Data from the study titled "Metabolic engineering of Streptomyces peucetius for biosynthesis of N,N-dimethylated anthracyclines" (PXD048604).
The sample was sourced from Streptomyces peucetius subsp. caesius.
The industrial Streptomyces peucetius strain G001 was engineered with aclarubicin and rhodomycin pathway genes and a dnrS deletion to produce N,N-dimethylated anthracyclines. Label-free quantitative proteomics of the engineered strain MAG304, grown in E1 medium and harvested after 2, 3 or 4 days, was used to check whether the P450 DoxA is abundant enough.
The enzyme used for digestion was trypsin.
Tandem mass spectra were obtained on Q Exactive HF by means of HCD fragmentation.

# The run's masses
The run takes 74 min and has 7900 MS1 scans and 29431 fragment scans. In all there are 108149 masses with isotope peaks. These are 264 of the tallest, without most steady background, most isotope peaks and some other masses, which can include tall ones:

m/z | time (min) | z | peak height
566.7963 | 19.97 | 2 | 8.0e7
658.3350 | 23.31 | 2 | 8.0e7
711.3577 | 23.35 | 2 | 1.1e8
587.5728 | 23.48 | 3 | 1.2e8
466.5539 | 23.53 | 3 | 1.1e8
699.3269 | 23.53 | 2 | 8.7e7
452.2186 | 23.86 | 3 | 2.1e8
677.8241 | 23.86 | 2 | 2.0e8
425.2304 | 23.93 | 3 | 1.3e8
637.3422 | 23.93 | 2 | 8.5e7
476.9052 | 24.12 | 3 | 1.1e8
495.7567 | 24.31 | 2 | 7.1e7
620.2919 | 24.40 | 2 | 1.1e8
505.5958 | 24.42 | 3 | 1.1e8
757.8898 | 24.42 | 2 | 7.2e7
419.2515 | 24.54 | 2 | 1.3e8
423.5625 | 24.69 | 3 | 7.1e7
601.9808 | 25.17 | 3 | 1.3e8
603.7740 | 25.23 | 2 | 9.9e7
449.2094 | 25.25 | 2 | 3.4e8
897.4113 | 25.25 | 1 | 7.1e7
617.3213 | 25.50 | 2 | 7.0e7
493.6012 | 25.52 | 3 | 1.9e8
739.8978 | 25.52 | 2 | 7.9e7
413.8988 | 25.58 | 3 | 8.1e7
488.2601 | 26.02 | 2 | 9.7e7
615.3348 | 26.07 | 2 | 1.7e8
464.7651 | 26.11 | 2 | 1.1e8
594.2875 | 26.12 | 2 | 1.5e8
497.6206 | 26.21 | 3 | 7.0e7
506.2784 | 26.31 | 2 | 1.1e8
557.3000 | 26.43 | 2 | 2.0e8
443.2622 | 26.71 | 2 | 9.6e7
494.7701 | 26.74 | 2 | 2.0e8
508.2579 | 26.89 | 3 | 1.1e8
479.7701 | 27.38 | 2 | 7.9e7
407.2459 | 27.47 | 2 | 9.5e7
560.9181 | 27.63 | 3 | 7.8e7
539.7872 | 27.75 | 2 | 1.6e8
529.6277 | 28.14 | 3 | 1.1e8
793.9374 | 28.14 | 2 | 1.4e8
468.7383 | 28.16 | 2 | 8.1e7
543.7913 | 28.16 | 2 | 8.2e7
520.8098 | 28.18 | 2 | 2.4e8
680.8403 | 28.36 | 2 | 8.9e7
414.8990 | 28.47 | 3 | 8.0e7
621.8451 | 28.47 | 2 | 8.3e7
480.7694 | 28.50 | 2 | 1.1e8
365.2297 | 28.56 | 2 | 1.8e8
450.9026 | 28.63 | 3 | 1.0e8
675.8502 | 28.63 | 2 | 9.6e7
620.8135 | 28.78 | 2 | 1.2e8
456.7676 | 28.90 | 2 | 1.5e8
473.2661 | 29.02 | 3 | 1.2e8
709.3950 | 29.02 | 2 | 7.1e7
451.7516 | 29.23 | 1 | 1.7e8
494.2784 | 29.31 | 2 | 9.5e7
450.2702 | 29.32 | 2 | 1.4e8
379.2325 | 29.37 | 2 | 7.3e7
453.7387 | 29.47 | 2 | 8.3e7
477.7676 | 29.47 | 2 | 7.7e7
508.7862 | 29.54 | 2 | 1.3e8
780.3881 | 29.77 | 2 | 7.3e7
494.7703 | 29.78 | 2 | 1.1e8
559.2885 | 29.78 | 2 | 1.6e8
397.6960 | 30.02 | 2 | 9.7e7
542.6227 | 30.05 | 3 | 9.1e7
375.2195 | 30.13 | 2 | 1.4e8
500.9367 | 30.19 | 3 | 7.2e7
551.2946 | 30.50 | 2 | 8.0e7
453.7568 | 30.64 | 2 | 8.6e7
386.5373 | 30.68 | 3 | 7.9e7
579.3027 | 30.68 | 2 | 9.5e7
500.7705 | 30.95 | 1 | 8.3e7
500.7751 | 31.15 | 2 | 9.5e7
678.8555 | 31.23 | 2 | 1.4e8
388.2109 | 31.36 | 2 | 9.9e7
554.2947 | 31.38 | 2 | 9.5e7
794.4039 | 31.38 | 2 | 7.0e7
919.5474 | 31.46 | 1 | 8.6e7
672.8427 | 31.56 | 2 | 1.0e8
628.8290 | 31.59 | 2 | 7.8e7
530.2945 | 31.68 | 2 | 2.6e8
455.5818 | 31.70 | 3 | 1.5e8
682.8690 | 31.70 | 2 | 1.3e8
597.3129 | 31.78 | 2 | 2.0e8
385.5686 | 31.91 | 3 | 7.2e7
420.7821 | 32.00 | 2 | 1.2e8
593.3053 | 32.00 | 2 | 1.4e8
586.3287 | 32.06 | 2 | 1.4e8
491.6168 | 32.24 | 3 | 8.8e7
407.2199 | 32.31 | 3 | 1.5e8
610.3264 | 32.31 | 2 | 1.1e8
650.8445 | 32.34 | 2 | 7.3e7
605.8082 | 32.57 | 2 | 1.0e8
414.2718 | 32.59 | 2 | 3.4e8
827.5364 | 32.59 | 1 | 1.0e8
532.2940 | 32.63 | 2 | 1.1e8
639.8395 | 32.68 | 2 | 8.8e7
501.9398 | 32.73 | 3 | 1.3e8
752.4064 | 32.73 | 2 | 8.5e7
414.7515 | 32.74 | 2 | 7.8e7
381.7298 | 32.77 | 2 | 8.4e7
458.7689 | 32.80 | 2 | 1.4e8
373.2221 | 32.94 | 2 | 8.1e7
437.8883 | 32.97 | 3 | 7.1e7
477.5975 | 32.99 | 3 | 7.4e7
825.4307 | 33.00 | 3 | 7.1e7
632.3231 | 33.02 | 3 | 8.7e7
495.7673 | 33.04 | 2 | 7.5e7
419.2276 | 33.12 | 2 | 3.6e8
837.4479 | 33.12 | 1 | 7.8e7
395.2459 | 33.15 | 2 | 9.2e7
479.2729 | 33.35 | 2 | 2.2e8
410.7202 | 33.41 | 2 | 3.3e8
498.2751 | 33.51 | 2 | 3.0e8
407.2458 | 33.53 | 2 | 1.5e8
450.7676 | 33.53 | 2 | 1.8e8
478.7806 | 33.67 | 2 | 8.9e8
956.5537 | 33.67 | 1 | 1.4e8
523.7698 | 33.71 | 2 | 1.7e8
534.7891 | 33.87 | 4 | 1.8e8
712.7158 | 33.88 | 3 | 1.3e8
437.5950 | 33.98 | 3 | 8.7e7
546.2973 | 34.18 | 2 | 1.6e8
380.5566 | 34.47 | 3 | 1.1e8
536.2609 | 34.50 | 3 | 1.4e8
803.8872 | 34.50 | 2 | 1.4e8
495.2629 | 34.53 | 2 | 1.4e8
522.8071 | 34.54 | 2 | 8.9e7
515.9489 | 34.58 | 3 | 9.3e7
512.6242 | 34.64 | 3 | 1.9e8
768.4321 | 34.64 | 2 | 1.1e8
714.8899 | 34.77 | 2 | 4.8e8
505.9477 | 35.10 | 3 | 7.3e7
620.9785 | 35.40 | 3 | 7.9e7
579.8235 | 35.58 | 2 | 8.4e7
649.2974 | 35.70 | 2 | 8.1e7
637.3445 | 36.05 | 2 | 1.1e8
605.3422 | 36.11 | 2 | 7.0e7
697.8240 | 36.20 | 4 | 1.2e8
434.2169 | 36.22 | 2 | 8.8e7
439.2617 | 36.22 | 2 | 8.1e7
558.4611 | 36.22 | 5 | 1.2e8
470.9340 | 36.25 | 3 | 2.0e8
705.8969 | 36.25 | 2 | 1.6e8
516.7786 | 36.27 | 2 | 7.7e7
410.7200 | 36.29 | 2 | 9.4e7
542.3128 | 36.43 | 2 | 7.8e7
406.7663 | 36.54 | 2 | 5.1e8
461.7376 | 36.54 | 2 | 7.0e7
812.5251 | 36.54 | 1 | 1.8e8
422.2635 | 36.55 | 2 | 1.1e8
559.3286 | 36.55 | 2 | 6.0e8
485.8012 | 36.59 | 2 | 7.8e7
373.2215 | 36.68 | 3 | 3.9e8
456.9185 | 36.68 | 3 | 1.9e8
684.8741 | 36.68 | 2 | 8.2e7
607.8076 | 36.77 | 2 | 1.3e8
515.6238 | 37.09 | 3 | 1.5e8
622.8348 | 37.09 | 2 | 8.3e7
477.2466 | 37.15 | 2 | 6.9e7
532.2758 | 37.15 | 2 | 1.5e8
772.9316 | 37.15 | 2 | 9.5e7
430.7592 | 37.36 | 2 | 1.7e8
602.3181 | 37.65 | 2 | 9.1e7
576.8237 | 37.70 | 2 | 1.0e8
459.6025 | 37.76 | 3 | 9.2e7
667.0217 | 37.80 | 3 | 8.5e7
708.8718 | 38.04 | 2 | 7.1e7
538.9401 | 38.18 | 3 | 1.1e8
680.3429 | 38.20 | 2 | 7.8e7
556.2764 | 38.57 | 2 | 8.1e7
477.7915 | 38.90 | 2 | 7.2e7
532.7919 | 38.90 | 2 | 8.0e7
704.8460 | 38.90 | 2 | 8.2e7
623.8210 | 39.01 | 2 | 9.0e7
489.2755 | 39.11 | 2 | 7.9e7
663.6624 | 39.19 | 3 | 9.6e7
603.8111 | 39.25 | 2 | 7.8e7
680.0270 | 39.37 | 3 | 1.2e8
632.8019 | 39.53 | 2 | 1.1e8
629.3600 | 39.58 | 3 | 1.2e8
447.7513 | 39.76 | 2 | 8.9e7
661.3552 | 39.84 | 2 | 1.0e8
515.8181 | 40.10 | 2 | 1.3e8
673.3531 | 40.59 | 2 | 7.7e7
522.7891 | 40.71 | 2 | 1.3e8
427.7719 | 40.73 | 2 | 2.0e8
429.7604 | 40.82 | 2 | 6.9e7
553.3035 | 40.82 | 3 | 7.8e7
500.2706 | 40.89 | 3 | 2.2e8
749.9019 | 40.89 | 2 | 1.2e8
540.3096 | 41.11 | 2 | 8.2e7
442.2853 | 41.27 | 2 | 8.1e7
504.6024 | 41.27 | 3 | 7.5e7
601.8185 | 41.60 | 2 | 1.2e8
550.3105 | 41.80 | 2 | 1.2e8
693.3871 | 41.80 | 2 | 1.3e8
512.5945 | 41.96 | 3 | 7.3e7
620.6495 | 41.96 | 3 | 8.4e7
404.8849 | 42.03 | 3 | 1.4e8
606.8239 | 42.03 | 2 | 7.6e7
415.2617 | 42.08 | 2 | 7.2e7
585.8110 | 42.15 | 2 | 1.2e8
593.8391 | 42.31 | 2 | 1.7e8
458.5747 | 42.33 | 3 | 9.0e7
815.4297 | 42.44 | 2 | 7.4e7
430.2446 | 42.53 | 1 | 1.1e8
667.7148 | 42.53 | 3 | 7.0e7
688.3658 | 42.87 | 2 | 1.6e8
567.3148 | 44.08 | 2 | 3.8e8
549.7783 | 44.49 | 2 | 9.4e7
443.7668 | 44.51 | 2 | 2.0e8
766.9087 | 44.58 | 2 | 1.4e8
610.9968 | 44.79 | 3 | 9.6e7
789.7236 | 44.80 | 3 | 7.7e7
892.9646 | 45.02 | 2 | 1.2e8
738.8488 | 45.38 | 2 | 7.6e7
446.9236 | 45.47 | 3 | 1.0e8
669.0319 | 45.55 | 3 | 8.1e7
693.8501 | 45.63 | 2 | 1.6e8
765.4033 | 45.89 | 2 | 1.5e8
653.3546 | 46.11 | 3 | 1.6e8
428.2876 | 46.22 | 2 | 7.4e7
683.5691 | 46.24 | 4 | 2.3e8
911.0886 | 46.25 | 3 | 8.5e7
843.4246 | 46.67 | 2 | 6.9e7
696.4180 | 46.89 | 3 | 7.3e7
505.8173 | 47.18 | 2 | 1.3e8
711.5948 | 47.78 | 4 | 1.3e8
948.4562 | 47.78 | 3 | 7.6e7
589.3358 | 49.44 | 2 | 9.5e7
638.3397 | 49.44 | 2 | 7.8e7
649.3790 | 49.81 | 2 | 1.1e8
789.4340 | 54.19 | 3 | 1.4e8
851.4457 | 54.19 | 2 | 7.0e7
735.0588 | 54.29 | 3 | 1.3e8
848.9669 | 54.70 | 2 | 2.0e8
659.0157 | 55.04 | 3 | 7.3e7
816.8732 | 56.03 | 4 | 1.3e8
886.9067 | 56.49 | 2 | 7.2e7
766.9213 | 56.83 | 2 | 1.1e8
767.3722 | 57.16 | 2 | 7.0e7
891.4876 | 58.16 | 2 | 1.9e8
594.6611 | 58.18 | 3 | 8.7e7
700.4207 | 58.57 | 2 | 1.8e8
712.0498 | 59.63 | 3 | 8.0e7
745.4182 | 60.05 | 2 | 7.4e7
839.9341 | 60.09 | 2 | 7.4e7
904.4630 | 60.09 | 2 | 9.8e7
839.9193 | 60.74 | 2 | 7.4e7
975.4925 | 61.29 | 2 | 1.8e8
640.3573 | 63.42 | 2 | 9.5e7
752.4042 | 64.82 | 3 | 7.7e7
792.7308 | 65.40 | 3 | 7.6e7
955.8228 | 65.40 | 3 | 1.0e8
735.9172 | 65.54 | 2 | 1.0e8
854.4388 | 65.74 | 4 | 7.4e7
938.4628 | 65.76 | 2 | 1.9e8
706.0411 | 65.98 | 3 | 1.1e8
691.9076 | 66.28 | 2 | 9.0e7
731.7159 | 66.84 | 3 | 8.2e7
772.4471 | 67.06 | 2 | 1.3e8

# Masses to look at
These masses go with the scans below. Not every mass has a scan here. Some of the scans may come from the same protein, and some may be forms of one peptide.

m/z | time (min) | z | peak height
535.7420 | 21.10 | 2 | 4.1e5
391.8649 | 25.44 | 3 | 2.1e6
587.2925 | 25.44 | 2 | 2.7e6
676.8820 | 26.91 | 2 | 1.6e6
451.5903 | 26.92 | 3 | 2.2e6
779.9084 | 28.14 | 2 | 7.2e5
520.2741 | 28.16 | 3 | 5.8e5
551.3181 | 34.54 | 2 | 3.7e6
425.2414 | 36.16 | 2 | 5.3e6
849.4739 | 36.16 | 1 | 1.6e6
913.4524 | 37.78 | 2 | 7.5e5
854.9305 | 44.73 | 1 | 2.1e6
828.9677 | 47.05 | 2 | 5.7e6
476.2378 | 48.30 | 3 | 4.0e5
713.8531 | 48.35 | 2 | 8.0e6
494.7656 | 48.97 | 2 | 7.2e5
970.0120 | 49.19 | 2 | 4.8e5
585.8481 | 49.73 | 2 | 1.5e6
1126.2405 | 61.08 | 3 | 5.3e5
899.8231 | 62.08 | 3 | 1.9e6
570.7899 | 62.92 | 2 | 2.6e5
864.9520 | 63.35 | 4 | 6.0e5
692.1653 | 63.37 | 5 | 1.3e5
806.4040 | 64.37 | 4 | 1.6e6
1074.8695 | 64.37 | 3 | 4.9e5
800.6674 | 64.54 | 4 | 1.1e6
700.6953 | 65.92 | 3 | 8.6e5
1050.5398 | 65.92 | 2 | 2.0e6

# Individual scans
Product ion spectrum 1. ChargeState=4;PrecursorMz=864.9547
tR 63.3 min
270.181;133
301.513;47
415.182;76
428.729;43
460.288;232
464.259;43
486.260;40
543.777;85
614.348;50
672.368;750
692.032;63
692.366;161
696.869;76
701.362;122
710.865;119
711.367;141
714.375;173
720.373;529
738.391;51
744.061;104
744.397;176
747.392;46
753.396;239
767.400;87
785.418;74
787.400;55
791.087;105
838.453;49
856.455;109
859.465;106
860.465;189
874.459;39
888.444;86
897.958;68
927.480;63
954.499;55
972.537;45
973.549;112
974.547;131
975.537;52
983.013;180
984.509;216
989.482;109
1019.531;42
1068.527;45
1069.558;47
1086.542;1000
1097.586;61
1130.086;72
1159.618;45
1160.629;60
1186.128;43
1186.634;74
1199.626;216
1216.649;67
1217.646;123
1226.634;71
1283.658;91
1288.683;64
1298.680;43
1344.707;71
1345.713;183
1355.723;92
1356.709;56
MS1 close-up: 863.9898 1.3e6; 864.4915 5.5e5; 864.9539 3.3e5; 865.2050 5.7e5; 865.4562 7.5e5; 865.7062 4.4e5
Identified fragments:
270.18,int GVL
415.18,int PTTD
428.73,b8^2
460.29,y4
486.26,b4
543.78,y10^2
672.37,y6
701.36,b20^3
710.87,b14^2
711.37,b14^2 iso1
714.38,b6
720.37,b21^3
738.39,y14-17^2
744.40,y21^3
753.40,b22^3
767.40,b15^2
785.42,b7
787.40,y7
791.09,b23^3
838.45,b8-18
856.46,b8
860.47,precursor-18^4
888.44,y8
897.96,b17^2
927.48,b9
954.50,b18^2
983.01,b19^2
984.51,b10
989.48,y9
1068.53,y10-18
1086.54,y10
1097.59,b11
1186.13,b23^2
1186.63,b23^2 iso1
1199.63,y11
1226.63,b12
1283.66,b13
1298.68,y12
1355.72,y13
Peptide call: TREVLDAAAGLEGHIFNLGHGVLPTTDPDALTR [99%]
From: Uroporphyrinogen decarboxylase (hemE, A0ABY6IG21)

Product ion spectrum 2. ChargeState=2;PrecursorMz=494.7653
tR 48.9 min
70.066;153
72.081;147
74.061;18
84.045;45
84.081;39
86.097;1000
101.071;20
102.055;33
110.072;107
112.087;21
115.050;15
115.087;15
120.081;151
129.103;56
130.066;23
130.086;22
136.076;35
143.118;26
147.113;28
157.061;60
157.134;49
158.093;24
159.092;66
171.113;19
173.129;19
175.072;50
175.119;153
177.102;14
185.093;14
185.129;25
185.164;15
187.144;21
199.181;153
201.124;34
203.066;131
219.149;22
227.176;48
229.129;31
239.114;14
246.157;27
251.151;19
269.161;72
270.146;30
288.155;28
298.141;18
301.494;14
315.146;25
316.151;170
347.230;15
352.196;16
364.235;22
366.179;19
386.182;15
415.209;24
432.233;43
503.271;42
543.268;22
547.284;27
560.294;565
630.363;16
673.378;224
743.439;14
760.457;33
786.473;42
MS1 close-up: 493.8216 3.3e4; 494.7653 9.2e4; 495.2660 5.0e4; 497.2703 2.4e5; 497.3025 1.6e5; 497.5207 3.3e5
Identified fragments:
86.10,imm. L/I
112.09,imm. R-17
143.12,int LG-28
158.09,y1-17
159.09,imm. W
171.11,int LG
175.07,a2
175.12,y1
199.18,int LL-28
203.07,b2
227.18,int LL
229.13,y2-17
246.16,y2
288.16,a3
298.14,b3-18
315.15,int GAW
316.15,b3
386.18,int GAWA
415.21,y3-17
432.23,y3
503.27,y4
543.27,y5-17
560.29,y5
673.38,y6
Peptide call: SDLLGAWAR [99%]
From: NUDIX domain-containing protein (OGH68_20040, A0ABY6I956)

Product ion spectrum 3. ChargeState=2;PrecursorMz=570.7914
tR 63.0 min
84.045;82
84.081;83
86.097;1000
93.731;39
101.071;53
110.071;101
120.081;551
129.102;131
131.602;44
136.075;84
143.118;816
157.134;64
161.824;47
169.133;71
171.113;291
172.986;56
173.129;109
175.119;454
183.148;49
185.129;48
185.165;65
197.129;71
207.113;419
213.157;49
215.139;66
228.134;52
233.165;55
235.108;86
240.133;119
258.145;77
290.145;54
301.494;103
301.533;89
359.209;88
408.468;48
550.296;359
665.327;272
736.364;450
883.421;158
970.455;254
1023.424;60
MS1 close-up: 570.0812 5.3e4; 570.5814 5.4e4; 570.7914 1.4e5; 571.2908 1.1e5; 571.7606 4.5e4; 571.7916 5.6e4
Identified fragments:
86.10,imm. L/I
120.08,imm. F
143.12,a2
171.11,b2
175.12,y1
207.11,int SF-28
235.11,int SF
240.13,b3-18
258.15,b3
290.15,y2
550.30,y4
665.33,y5
736.36,y6
970.46,y8
Peptide call: GLSFADFLDR [99%]
From: NUDIX domain-containing protein (OGH68_20040, A0ABY6I956)

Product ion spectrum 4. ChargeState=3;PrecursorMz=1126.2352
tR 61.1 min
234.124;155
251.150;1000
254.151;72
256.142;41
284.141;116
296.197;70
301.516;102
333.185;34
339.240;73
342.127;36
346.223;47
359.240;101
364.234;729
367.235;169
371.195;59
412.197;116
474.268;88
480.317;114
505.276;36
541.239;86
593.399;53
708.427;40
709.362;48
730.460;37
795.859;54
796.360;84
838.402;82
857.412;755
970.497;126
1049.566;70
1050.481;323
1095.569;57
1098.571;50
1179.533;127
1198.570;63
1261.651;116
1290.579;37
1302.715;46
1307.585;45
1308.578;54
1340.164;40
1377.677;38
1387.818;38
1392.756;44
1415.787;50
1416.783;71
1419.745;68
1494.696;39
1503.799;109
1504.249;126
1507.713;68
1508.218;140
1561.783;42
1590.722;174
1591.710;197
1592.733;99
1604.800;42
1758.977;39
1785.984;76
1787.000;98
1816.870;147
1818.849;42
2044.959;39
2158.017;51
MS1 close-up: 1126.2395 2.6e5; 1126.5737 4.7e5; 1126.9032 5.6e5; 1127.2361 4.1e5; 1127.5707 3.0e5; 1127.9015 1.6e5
Identified fragments:
333.19,y3
505.28,y5
709.36,y7
795.86,y14^2
796.36,y14^2 iso1
838.40,y8
1050.48,y10
1179.53,y11
1261.65,b24-17^2
1290.58,y12-17
1307.59,y12
1308.58,y12 iso1
1590.72,y14
1758.98,a18
1787.00,b18
Peptide call: LADPETGLARPEAVPVGLPWQEPDEGFTATGR [90%]

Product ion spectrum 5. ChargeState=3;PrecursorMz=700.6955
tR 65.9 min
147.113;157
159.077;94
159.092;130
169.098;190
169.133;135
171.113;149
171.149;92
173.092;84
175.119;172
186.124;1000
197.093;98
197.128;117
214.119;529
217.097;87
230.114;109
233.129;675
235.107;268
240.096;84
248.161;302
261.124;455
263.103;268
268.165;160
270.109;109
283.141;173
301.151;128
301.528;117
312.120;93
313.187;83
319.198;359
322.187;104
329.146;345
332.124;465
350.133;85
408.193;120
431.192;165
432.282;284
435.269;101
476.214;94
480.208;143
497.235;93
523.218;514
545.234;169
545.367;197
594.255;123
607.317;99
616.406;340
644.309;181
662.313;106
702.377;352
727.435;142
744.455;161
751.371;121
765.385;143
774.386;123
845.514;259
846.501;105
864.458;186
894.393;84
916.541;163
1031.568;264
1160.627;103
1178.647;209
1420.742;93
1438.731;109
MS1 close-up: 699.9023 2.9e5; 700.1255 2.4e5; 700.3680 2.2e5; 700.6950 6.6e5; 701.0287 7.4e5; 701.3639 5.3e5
Identified fragments:
147.11,y1
169.13,int VP-28
173.09,int AT
186.12,a2
197.09,b2-17
197.13,int VP
214.12,b2
217.10,int FS-18
230.11,int TQ
233.13,int PY-28
235.11,int FS
248.16,y2
261.12,int PY
263.10,int DF
301.15,a3
312.12,b3-17
313.19,int QAL
319.20,y3
329.15,b3
332.12,int DFS-18
350.13,int DFS
408.19,int PYF
432.28,y4
476.21,b4
523.22,int PYFD
545.23,b5-18
545.37,y5
594.26,int PYFDA
616.41,y6
644.31,b6-18
662.31,b6
727.44,y7-17
744.46,y7
845.51,y8
916.54,y9
1031.57,y10
1160.63,y11-18
1178.65,y11
1420.74,y13-18
Peptide call: NVDFSVPYFDATQALLATK [99%]
From: ABC transporter substrate-binding protein (OGH68_34655, A0ABY6IIE9)

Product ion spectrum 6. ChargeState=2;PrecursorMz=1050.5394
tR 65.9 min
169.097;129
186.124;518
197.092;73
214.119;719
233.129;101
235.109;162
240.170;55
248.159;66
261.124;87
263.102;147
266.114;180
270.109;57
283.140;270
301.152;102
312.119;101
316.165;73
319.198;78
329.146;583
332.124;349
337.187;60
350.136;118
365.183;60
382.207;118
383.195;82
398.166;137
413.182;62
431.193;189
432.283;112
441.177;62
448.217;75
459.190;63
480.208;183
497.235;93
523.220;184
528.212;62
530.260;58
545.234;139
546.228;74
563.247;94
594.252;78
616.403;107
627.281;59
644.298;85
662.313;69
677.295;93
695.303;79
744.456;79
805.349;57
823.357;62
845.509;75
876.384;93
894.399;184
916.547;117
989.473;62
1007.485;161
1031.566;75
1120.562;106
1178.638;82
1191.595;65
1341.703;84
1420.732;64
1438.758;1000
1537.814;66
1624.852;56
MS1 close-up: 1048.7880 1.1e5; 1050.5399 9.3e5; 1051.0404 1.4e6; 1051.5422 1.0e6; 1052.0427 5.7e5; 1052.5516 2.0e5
The same neutral mass as scan 5, in a different charge state and at about the same time. The peaks in common include scan 5's y3, y4, y6, y7, y8, y9, y10 and y11.
Identified fragments:
186.12,a2
197.09,b2-17
214.12,b2
233.13,int PY-28
235.11,int FS
248.16,y2
261.12,int PY
263.10,int DF
301.15,a3
312.12,b3-17
319.20,y3
329.15,b3
332.12,int DFS-18
350.14,int DFS
432.28,y4
459.19,b4-17
523.22,int PYFD
545.23,b5-18
546.23,b5-17
563.25,b5
594.25,int PYFDA
616.40,y6
644.30,b6-18
662.31,b6
695.30,int PYFDAT
744.46,y7
845.51,y8
916.55,y9
1031.57,y10
1178.64,y11
1341.70,y12
1420.73,y13-18
1438.76,y13
1537.81,y14
1624.85,y15
Peptide call: NVDFSVPYFDATQALLATK [99%]
From: ABC transporter substrate-binding protein (OGH68_34655, A0ABY6IIE9)

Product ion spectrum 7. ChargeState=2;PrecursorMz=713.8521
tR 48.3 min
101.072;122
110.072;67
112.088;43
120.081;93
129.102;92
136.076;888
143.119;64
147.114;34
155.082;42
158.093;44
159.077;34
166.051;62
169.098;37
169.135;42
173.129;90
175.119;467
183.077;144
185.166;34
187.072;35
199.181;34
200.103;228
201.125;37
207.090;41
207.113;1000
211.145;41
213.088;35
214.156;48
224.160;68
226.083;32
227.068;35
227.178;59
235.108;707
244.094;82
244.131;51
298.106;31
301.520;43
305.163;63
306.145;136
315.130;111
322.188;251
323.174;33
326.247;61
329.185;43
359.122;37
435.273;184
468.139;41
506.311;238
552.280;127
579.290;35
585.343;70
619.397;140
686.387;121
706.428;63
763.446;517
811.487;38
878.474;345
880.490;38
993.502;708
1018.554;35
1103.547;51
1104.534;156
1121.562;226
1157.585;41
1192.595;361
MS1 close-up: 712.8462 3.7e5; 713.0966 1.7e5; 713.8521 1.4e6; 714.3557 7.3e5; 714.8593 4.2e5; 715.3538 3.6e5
Identified fragments:
101.07,imm. Q
112.09,imm. R-17
120.08,imm. F
136.08,imm. Y
158.09,y1-17
173.13,int SL-28
175.12,y1
200.10,int AQ
201.13,int SL
207.11,a2
235.11,b2
244.09,int QD
305.16,y2-17
306.15,b3
315.13,int AQD
322.19,y2
329.19,int GSLA
359.12,int QDD
435.27,y3
506.31,y4
552.28,y10-18^2
619.40,y5
706.43,y6
763.45,y7
878.47,y8
993.50,y9
1103.55,y10-18
1104.53,y10-17
1121.56,y10
1192.60,y11
Peptide call: AYAQDDGSLAIFR [99%]

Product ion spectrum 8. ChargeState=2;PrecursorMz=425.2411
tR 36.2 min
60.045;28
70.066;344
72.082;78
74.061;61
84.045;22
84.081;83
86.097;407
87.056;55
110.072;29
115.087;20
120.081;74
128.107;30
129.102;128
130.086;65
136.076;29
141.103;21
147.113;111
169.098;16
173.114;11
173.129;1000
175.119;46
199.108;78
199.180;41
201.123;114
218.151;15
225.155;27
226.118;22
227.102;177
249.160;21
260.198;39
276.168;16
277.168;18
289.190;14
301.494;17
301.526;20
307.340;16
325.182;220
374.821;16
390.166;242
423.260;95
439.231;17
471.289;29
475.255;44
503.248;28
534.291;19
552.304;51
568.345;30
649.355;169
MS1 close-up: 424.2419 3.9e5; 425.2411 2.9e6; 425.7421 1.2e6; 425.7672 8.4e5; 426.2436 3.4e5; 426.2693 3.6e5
Identified fragments:
60.05,a1
70.07,imm. P
84.05,imm. E-18
84.08,imm. K-17
86.10,imm. L/I
129.10,y1-18
130.09,y1-17
136.08,imm. Y
147.11,y1
173.13,a2
199.11,int PE-28
201.12,b2
227.10,int PE
260.20,y2
325.18,y5^2
390.17,int PEY
423.26,y3
503.25,int LPEY
534.29,y4-18
552.30,y4
649.36,y5
Peptide call: SLPEYLK [99%]
From: Uroporphyrinogen decarboxylase (hemE, A0ABY6IG21)

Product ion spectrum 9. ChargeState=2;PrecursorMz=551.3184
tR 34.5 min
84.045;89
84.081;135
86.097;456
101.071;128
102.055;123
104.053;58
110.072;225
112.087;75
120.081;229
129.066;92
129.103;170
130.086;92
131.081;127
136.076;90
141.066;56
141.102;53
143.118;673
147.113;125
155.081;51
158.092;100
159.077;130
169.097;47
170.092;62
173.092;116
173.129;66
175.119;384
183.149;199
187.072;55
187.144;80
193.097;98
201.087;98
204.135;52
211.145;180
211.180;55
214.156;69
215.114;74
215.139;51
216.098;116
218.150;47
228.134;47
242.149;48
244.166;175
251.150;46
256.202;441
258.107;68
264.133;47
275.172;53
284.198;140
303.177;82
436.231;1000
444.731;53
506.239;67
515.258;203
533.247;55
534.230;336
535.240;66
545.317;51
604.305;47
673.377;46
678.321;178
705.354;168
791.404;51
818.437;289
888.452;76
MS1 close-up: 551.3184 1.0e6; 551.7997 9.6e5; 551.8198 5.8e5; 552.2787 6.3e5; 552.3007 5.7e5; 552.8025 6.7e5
Identified fragments: no assignments
Peptide call: no peptide assigned

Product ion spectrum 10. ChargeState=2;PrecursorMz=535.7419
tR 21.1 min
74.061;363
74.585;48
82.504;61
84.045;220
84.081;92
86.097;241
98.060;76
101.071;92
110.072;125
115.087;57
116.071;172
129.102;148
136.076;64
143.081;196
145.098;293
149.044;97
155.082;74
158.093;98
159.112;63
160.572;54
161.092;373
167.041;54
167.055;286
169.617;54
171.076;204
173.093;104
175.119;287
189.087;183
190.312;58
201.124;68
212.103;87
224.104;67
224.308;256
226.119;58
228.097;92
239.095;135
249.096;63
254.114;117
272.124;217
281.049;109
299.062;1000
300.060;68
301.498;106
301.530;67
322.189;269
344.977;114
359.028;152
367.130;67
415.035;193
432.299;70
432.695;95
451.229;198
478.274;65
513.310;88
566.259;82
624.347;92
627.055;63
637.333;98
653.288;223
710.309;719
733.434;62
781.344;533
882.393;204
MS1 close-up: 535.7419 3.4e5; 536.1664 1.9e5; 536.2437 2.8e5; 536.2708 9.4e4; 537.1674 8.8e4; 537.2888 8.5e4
Identified fragments:
74.06,a1
84.05,imm. E-18
158.09,y1-17
161.09,a2
171.08,b2-18
175.12,y1
189.09,b2
272.12,b3-18
322.19,y2
432.70,y8-18^2
451.23,y3
566.26,y4
653.29,y5
710.31,y6
781.34,y7
882.39,y8
Peptide call: TSTAGSDEFR [99%]

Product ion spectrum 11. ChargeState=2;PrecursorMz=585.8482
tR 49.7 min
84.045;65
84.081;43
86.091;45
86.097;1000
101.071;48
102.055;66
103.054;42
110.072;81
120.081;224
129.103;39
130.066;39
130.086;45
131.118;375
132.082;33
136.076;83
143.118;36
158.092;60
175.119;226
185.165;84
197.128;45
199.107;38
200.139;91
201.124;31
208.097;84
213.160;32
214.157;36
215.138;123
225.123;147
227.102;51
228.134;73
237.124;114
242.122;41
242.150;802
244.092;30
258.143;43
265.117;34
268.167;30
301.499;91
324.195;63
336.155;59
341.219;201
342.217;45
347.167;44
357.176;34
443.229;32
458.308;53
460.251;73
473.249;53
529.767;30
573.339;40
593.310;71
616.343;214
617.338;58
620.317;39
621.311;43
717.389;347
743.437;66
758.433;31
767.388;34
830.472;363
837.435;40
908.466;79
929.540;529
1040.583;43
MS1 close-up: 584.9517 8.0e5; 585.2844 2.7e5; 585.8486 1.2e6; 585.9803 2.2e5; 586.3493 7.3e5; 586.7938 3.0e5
Identified fragments:
84.05,imm. Q-17
86.10,imm. L/I
101.07,imm. Q
158.09,y1-17
175.12,y1
185.17,int VL-28
197.13,int LT-18
200.14,int QV-28
213.16,int VL
214.16,a2
215.14,int LT
225.12,b2-17
228.13,int QV
242.15,b2
258.14,int TGV
324.20,b3-17
341.22,b3
347.17,y3
443.23,y4-17
460.25,y4
616.34,y6
717.39,y7
830.47,y8
929.54,y9
1040.58,y10-17
Peptide call: LQVLTGVLGDR [99%]

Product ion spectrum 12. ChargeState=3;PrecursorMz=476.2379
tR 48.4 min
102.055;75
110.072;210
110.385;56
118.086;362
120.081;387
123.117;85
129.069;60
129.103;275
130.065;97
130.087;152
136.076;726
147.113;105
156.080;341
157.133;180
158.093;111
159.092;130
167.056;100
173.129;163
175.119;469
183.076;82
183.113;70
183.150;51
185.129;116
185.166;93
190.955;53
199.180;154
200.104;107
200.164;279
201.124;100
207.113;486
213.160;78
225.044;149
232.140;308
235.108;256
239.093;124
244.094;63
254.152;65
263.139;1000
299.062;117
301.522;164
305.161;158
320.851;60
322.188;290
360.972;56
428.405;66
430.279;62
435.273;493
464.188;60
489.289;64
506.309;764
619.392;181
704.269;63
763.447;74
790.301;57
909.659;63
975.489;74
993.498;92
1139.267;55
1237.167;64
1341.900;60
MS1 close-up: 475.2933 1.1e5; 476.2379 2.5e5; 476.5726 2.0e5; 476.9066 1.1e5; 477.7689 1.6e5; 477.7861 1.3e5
Same neutral mass as scan 7, in a different charge state and at about the same time. The peaks in common include scan 7's b2, y1, y2, y3, y4, y5, y7 and y9.
Identified fragments:
120.08,imm. F
136.08,imm. Y
157.13,int LA-28
158.09,y1-17
173.13,int SL-28
175.12,y1
183.11,int SL-18
185.13,int LA
200.10,int AQ
201.12,int SL
207.11,a2
235.11,b2
244.09,int QD
305.16,y2-17
322.19,y2
435.27,y3
506.31,y4
619.39,y5
763.45,y7
790.30,b8-18
975.49,y9-18
993.50,y9
Peptide call: AYAQDDGSLAIFR [99%]

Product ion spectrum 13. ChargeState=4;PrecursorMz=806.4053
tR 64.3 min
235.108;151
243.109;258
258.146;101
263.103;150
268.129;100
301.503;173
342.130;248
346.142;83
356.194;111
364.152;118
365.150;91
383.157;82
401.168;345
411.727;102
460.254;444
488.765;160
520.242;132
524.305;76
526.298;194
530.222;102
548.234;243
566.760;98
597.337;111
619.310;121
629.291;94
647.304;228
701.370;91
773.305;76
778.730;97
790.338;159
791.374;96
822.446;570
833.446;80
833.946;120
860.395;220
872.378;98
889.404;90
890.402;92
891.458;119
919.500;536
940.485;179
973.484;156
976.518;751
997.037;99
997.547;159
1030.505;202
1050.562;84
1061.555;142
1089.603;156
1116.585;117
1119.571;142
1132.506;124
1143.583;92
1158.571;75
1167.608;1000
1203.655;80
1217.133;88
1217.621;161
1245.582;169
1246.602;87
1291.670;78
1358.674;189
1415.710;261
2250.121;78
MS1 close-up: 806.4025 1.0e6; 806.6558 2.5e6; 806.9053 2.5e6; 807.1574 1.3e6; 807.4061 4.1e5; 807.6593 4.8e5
Identified fragments:
235.11,int DF-28
243.11,b3
258.15,y2-18
263.10,int DF
342.13,int PDE
346.14,int TDF-18
364.15,int TDF
401.17,int PSTD
411.73,y7^2
460.25,y8^2
488.77,y9^2
526.30,y4
548.23,int PSTDF
597.34,y5
647.30,int PSTDFV
773.31,b8-17
778.73,y20^3
790.34,b8
822.45,y7
833.45,y14^2
833.95,y14^2 iso1
872.38,b9-17
889.40,b9
890.40,b9 iso1
919.50,y8
940.49,y16^2
976.52,y9
997.04,y17^2
1061.56,y18^2
1089.60,y10
1167.61,y20^2
1217.13,y21^2
Peptide call: AGNPSTDFVPDEIVDRFC(+57.02)LLGPPQAHIEK [90%]

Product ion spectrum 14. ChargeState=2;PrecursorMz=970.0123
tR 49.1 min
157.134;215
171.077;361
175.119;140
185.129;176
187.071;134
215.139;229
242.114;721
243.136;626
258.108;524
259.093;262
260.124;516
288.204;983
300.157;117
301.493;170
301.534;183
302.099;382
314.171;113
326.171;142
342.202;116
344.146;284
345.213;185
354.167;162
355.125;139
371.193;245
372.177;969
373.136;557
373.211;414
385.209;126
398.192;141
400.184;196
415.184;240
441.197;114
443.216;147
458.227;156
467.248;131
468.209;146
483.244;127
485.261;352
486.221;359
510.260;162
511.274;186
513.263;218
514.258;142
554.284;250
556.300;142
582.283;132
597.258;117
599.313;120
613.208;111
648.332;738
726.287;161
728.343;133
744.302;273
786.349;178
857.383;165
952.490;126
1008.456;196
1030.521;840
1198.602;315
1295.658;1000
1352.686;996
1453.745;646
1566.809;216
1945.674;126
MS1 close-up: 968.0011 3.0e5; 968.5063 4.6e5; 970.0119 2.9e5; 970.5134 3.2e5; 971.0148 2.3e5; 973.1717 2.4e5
Identified fragments:
157.13,int AI-28
171.08,b2-18
175.12,y1
185.13,int AI
187.07,int EG
215.14,int LT
242.11,b3-18
243.14,int LE
260.12,b3
288.20,y2
300.16,int LEG
302.10,int EGD
345.21,a4
373.21,b4
415.18,int LEGD
648.33,y13^2
1030.52,y10
1198.60,y12
1295.66,y13
1352.69,y14
1453.75,y15
1566.81,y16
Peptide call: STAILTGPPAPGSSLEGDLR [90%]

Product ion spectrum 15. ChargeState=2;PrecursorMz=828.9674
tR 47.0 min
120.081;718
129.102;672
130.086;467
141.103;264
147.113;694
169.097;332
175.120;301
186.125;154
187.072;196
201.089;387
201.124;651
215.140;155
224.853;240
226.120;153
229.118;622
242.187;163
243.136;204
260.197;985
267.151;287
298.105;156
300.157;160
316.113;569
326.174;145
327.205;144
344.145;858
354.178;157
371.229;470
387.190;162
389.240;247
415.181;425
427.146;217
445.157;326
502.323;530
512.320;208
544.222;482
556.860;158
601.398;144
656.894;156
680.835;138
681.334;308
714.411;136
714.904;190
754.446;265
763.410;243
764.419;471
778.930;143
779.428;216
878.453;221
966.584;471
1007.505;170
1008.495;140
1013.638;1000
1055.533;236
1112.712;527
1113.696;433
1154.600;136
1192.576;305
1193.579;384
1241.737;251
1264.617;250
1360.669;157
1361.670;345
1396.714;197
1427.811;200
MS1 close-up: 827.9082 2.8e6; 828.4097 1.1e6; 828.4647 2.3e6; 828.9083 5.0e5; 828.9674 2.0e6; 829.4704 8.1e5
Identified fragments:
129.10,y1-18
130.09,y1-17
147.11,y1
186.13,int GK
187.07,int DA
201.09,int AE
201.12,a2
215.14,int LE-28
229.12,b2
242.19,y2-18
243.14,int LE
260.20,y2
298.11,int EDA-18
300.16,int AEV
316.11,int EDA
327.21,int NLV
344.15,b3
371.23,y3-18
387.19,a4
389.24,y3
415.18,b4
445.16,int EDAE
502.32,y4
544.22,b5
556.86,y10^2
601.40,y5
656.89,y12^2
714.41,y13^2
778.93,y14^2
779.43,y14^2 iso1
1013.64,y9
1055.53,b10
1112.71,y10
1154.60,b11
1241.74,y11
1396.71,b13
1427.81,y13
Peptide call: VEDAEVGKNLVLELK selected as M+1 [90%]
From: Small ribosomal subunit protein uS8 (rpsH, A0ABY6IA48)

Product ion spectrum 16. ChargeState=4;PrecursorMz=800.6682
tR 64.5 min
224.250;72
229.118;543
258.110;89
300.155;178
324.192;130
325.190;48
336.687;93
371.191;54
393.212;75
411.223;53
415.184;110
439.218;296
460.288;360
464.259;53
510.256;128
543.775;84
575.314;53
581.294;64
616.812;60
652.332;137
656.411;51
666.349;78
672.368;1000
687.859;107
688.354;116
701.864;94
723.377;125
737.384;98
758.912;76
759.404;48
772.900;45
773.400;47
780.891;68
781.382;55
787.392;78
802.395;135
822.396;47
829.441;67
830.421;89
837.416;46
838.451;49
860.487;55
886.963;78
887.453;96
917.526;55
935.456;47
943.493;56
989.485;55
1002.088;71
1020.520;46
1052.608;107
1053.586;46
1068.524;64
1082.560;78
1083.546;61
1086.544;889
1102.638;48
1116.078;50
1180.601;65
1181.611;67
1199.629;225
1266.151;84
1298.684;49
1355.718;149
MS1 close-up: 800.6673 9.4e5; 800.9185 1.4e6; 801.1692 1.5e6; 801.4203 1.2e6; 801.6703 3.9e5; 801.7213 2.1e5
Against scan 1, the neutral mass is about 257.15 Da lighter. Recurring here: that scan's y6, y7, y9, y10, y10^2, y11, y12 and y13. Shifted by that mass: that scan's b4 to 229.12 (b2 here).
Identified fragments:
229.12,b2
258.11,int DAA
300.16,int LDA
324.19,b3-18
336.69,y6^2
371.19,int LDAA
415.18,int PTTD
439.22,b4-18
460.29,y4
510.26,b5-18
543.78,y10^2
575.31,y5
581.29,b6-18
652.33,b7-18
672.37,y6
787.39,y7
989.49,y9
1068.52,y10-18
1086.54,y10
1116.08,y21^2
1180.60,y22^2
1181.61,y11-18
1199.63,y11
1298.68,y12
1355.72,y13
Peptide call: EVLDAAAGLEGHIFNLGHGVLPTTDPDALTR [90%]
From: Uroporphyrinogen decarboxylase (hemE, A0ABY6IG21)

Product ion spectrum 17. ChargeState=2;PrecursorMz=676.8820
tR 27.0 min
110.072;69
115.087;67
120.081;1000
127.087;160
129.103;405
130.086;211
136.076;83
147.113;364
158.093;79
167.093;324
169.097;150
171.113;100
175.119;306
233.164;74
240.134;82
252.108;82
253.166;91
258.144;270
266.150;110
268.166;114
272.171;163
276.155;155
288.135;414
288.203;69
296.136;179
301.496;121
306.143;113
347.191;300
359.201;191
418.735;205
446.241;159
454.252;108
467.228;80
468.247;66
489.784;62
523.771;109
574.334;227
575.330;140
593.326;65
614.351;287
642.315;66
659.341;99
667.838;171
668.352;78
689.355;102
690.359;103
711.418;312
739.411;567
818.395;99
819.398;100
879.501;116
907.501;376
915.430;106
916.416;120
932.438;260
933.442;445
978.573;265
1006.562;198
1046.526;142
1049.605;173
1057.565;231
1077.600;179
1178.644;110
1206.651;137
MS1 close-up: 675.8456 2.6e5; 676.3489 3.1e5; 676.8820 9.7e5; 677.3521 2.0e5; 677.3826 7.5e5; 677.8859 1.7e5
Identified fragments:
129.10,y1-18
130.09,y1-17
147.11,y1
253.17,b2-17
258.14,y2-18
268.17,int VPA
276.16,y2
347.19,y3
418.74,b8^2
454.25,b9^2
468.25,int PAVAE
614.35,y6
711.42,a7
739.41,b7
879.50,a9
907.50,b9
978.57,a10
1006.56,b10
1049.61,a11
1077.60,b11
1178.64,a12
1206.65,b12
Peptide call: LRESGPVPAVAEK [99%]

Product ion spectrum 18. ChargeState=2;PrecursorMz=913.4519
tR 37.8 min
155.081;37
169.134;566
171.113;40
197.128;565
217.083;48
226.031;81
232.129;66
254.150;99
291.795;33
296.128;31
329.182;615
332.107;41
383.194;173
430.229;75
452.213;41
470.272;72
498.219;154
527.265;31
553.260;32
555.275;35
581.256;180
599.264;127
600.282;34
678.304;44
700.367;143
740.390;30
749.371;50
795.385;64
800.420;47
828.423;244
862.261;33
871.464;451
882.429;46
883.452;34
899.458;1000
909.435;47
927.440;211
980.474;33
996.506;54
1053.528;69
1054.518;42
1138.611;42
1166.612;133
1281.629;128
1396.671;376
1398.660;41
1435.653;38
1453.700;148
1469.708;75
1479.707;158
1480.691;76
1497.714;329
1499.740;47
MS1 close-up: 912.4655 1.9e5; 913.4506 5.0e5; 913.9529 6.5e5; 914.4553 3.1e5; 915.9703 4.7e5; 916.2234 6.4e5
Identified fragments:
155.08,int PG
169.13,int PV-28
171.11,int GL
197.13,int PV
217.08,int DT
232.13,y3
254.15,int PVG
329.18,y4
332.11,int DDT
383.19,int PGLD
430.23,y5
470.27,b4
498.22,int PGLDD
527.27,b10^2
599.26,int PGLDDT
700.37,b6
749.37,b14^2
800.42,a7
828.42,b7
871.46,a8
882.43,b8-17
899.46,b8
909.44,y10-18
927.44,y10
980.47,y11-18
996.51,b9
1053.53,b10
1166.61,b11
1281.63,b12
1396.67,b13
1479.71,b14-18
1480.69,b14-17
1497.71,b14
Peptide call: RLAETEQAPGLDDTPVGG [99%]

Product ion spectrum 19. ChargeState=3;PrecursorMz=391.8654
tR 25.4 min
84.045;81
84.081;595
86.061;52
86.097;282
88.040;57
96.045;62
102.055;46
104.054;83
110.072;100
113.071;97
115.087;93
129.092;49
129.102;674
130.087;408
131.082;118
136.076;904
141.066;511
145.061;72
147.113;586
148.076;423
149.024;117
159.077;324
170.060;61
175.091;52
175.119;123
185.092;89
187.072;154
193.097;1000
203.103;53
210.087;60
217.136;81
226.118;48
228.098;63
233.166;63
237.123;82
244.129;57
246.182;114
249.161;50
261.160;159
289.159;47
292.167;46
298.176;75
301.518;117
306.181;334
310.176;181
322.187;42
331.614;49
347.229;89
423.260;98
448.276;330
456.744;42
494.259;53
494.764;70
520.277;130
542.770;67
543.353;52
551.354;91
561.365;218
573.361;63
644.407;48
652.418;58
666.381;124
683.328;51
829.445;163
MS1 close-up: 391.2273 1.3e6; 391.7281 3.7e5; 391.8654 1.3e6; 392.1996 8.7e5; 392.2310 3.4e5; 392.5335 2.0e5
Identified fragments:
84.08,imm. K-17
86.10,imm. L/I
88.04,imm. D
129.10,y1-18
130.09,y1-17
136.08,imm. Y
147.11,y1
159.08,a2
187.07,b2
292.17,y2-18
310.18,y2
423.26,y3
456.74,y7-18^2
494.26,y8^2
520.28,int YDKL
542.77,y9-18^2
551.35,y4
666.38,y5
829.45,y6
Peptide call: ADGTYDKLYK [99%]
From: ABC transporter substrate-binding protein (OGH68_34655, A0ABY6IIE9)

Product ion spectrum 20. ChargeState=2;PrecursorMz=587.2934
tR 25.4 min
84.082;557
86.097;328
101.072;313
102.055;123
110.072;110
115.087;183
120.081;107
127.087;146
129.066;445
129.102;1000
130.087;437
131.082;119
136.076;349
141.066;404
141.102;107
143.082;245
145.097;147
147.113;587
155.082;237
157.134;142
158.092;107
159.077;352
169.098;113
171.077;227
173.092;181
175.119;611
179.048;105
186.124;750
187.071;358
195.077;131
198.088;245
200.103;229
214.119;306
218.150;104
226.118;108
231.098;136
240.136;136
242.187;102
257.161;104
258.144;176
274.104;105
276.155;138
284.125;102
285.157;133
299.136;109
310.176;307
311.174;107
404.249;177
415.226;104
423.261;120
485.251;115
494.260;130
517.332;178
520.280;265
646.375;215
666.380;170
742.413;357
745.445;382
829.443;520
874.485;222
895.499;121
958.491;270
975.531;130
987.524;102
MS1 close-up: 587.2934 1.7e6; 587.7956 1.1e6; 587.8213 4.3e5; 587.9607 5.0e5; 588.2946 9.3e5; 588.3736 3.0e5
The same neutral mass as scan 19, at another charge and at about the same time. Recurring here: scan 19's b2, y1, y2, y3, y5, y6 and y8^2.
Identified fragments:
84.08,imm. K-17
86.10,imm. L/I
129.10,y1-18
130.09,y1-17
136.08,imm. Y
147.11,y1
159.08,a2
187.07,b2
274.10,int DGT
310.18,y2
415.23,y6^2
423.26,y3
485.25,y8-18^2
494.26,y8^2
520.28,int YDKL
666.38,y5
829.44,y6
987.52,y8
Peptide call: ADGTYDKLYK [99%]
From: ABC transporter substrate-binding protein (OGH68_34655, A0ABY6IIE9)

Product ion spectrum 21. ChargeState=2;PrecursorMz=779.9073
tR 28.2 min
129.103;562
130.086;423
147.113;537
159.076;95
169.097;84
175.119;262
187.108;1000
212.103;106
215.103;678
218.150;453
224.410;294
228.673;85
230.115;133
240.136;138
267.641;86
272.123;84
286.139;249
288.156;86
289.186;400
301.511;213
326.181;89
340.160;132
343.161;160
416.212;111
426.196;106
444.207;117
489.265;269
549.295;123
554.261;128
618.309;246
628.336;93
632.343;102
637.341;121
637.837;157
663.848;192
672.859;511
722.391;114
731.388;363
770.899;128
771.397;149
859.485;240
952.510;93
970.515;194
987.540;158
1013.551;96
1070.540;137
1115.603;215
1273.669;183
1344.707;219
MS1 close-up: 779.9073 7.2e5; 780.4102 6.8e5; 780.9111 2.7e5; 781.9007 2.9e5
Identified fragments:
129.10,y1-18
130.09,y1-17
147.11,y1
159.08,int GT
187.11,a2
212.10,int TQ-18
215.10,b2
218.15,y2
230.12,int TQ
272.12,int AEA
286.14,b3
289.19,y3
343.16,b4
416.21,a5
426.20,b5-18
444.21,b5
489.27,y5
549.30,y10-18^2
554.26,b6-18
618.31,y6
628.34,y12-18^2
637.34,y12^2
637.84,y12^2 iso1
663.85,y13-18^2
672.86,y13^2
722.39,y14^2
731.39,y7
770.90,precursor-18^2
771.40,precursor-17^2
859.49,y8
970.52,y9-17
987.54,y9
1070.54,b10
1115.60,y10
1273.67,y12
1344.71,y13
Peptide call: DVAGTQQKLEAEAAK [99%]
From: ABC transporter substrate-binding protein (OGH68_13550, A0ABY6I6D0)

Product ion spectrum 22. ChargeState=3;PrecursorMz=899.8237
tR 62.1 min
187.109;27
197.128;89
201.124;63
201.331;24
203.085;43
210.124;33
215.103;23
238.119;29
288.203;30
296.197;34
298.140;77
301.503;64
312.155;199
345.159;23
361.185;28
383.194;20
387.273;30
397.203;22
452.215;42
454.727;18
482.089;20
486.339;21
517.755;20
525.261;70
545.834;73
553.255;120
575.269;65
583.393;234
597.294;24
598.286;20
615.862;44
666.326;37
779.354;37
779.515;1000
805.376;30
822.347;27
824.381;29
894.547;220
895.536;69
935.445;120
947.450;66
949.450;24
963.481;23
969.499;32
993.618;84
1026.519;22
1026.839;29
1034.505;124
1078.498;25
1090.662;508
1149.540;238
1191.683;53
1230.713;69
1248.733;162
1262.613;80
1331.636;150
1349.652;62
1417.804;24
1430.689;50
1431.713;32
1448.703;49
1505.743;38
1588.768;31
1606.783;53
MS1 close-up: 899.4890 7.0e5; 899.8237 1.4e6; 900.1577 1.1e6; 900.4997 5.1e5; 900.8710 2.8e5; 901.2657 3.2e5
Identified fragments:
187.11,int SV
197.13,int PV
201.12,int LS
203.09,b2
215.10,int VD
288.20,y2
296.20,int VPV
312.16,int PVD
345.16,b4
383.19,int PDGI
387.27,y3
486.34,y4
517.76,b11^2
525.26,a6
545.83,y10^2
553.26,b6
575.27,b12^2
583.39,y5
615.86,y12-18^2
666.33,b14-18^2
779.52,y7
822.35,b9
894.55,y8
935.45,b10
993.62,y9
1034.51,b11
1090.66,y10
1149.54,b12
1230.71,y12-18
1248.73,y12
1262.61,b13
1331.64,b14-18
1349.65,b14
1417.80,y14-17
1430.69,b15-18
1448.70,b15
1505.74,b16
1588.77,b17-18
1606.78,b17
Peptide call: AMAAAHPDGIVDLSVGTPVDPVPVVIR selected as M+1 [99%]

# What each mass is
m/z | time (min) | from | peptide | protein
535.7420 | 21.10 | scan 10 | TSTAGSDEFR | -
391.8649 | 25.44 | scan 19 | ADGTYDKLYK | ABC transporter substrate-binding protein (A0ABY6IIE9)
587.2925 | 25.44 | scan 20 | ADGTYDKLYK | ABC transporter substrate-binding protein (A0ABY6IIE9)
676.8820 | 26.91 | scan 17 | LRESGPVPAVAEK | -
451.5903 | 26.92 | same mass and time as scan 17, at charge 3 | LRESGPVPAVAEK | -
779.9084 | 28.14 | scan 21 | DVAGTQQKLEAEAAK | ABC transporter substrate-binding protein (A0ABY6I6D0)
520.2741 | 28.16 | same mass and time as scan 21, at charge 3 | DVAGTQQKLEAEAAK | ABC transporter substrate-binding protein (A0ABY6I6D0)
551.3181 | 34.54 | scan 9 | unknown | -
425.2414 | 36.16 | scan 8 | SLPEYLK | hemE
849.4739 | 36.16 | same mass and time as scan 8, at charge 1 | SLPEYLK | hemE
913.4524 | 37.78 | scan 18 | RLAETEQAPGLDDTPVGG | -
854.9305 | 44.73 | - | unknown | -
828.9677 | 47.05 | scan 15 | VEDAEVGKNLVLELK selected as M+1 | rpsH
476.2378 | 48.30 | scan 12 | AYAQDDGSLAIFR | -
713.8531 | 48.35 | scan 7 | AYAQDDGSLAIFR | -
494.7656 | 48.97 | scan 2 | SDLLGAWAR | NUDIX domain-containing protein (A0ABY6I956)
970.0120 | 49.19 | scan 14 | STAILTGPPAPGSSLEGDLR | -
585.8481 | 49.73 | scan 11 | LQVLTGVLGDR | -
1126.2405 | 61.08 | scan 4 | LADPETGLARPEAVPVGLPWQEPDEGFTATGR | -
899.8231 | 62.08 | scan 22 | AMAAAHPDGIVDLSVGTPVDPVPVVIR selected as M+1 | -
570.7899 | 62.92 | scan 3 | GLSFADFLDR | NUDIX domain-containing protein (A0ABY6I956)
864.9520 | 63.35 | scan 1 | TREVLDAAAGLEGHIFNLGHGVLPTTDPDALTR | hemE
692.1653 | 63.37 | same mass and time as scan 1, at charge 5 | TREVLDAAAGLEGHIFNLGHGVLPTTDPDALTR | hemE
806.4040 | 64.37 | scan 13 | AGNPSTDFVPDEIVDRFC(+57.02)LLGPPQAHIEK | -
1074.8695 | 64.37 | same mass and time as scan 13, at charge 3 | AGNPSTDFVPDEIVDRFC(+57.02)LLGPPQAHIEK | -
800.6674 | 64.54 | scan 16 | EVLDAAAGLEGHIFNLGHGVLPTTDPDALTR | hemE
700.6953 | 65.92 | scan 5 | NVDFSVPYFDATQALLATK | ABC transporter substrate-binding protein (A0ABY6IIE9)
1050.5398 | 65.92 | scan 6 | NVDFSVPYFDATQALLATK | ABC transporter substrate-binding protein (A0ABY6IIE9)

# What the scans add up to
- Scans 1, 8 and 16: 3 peptides of Uroporphyrinogen decarboxylase (hemE, A0ABY6IG21). These scans cover residues 42-48 and 311-343 of its 354 residues.
- Scans 2 and 3: 2 peptides of NUDIX domain-containing protein (OGH68_20040, A0ABY6I956). These scans cover residues 146-155 and 162-170 of its 288 residues.
- Scans 5, 6, 19 and 20: 2 peptides of ABC transporter substrate-binding protein (OGH68_34655, A0ABY6IIE9). These scans cover residues 104-122 and 235-244 of its 255 residues.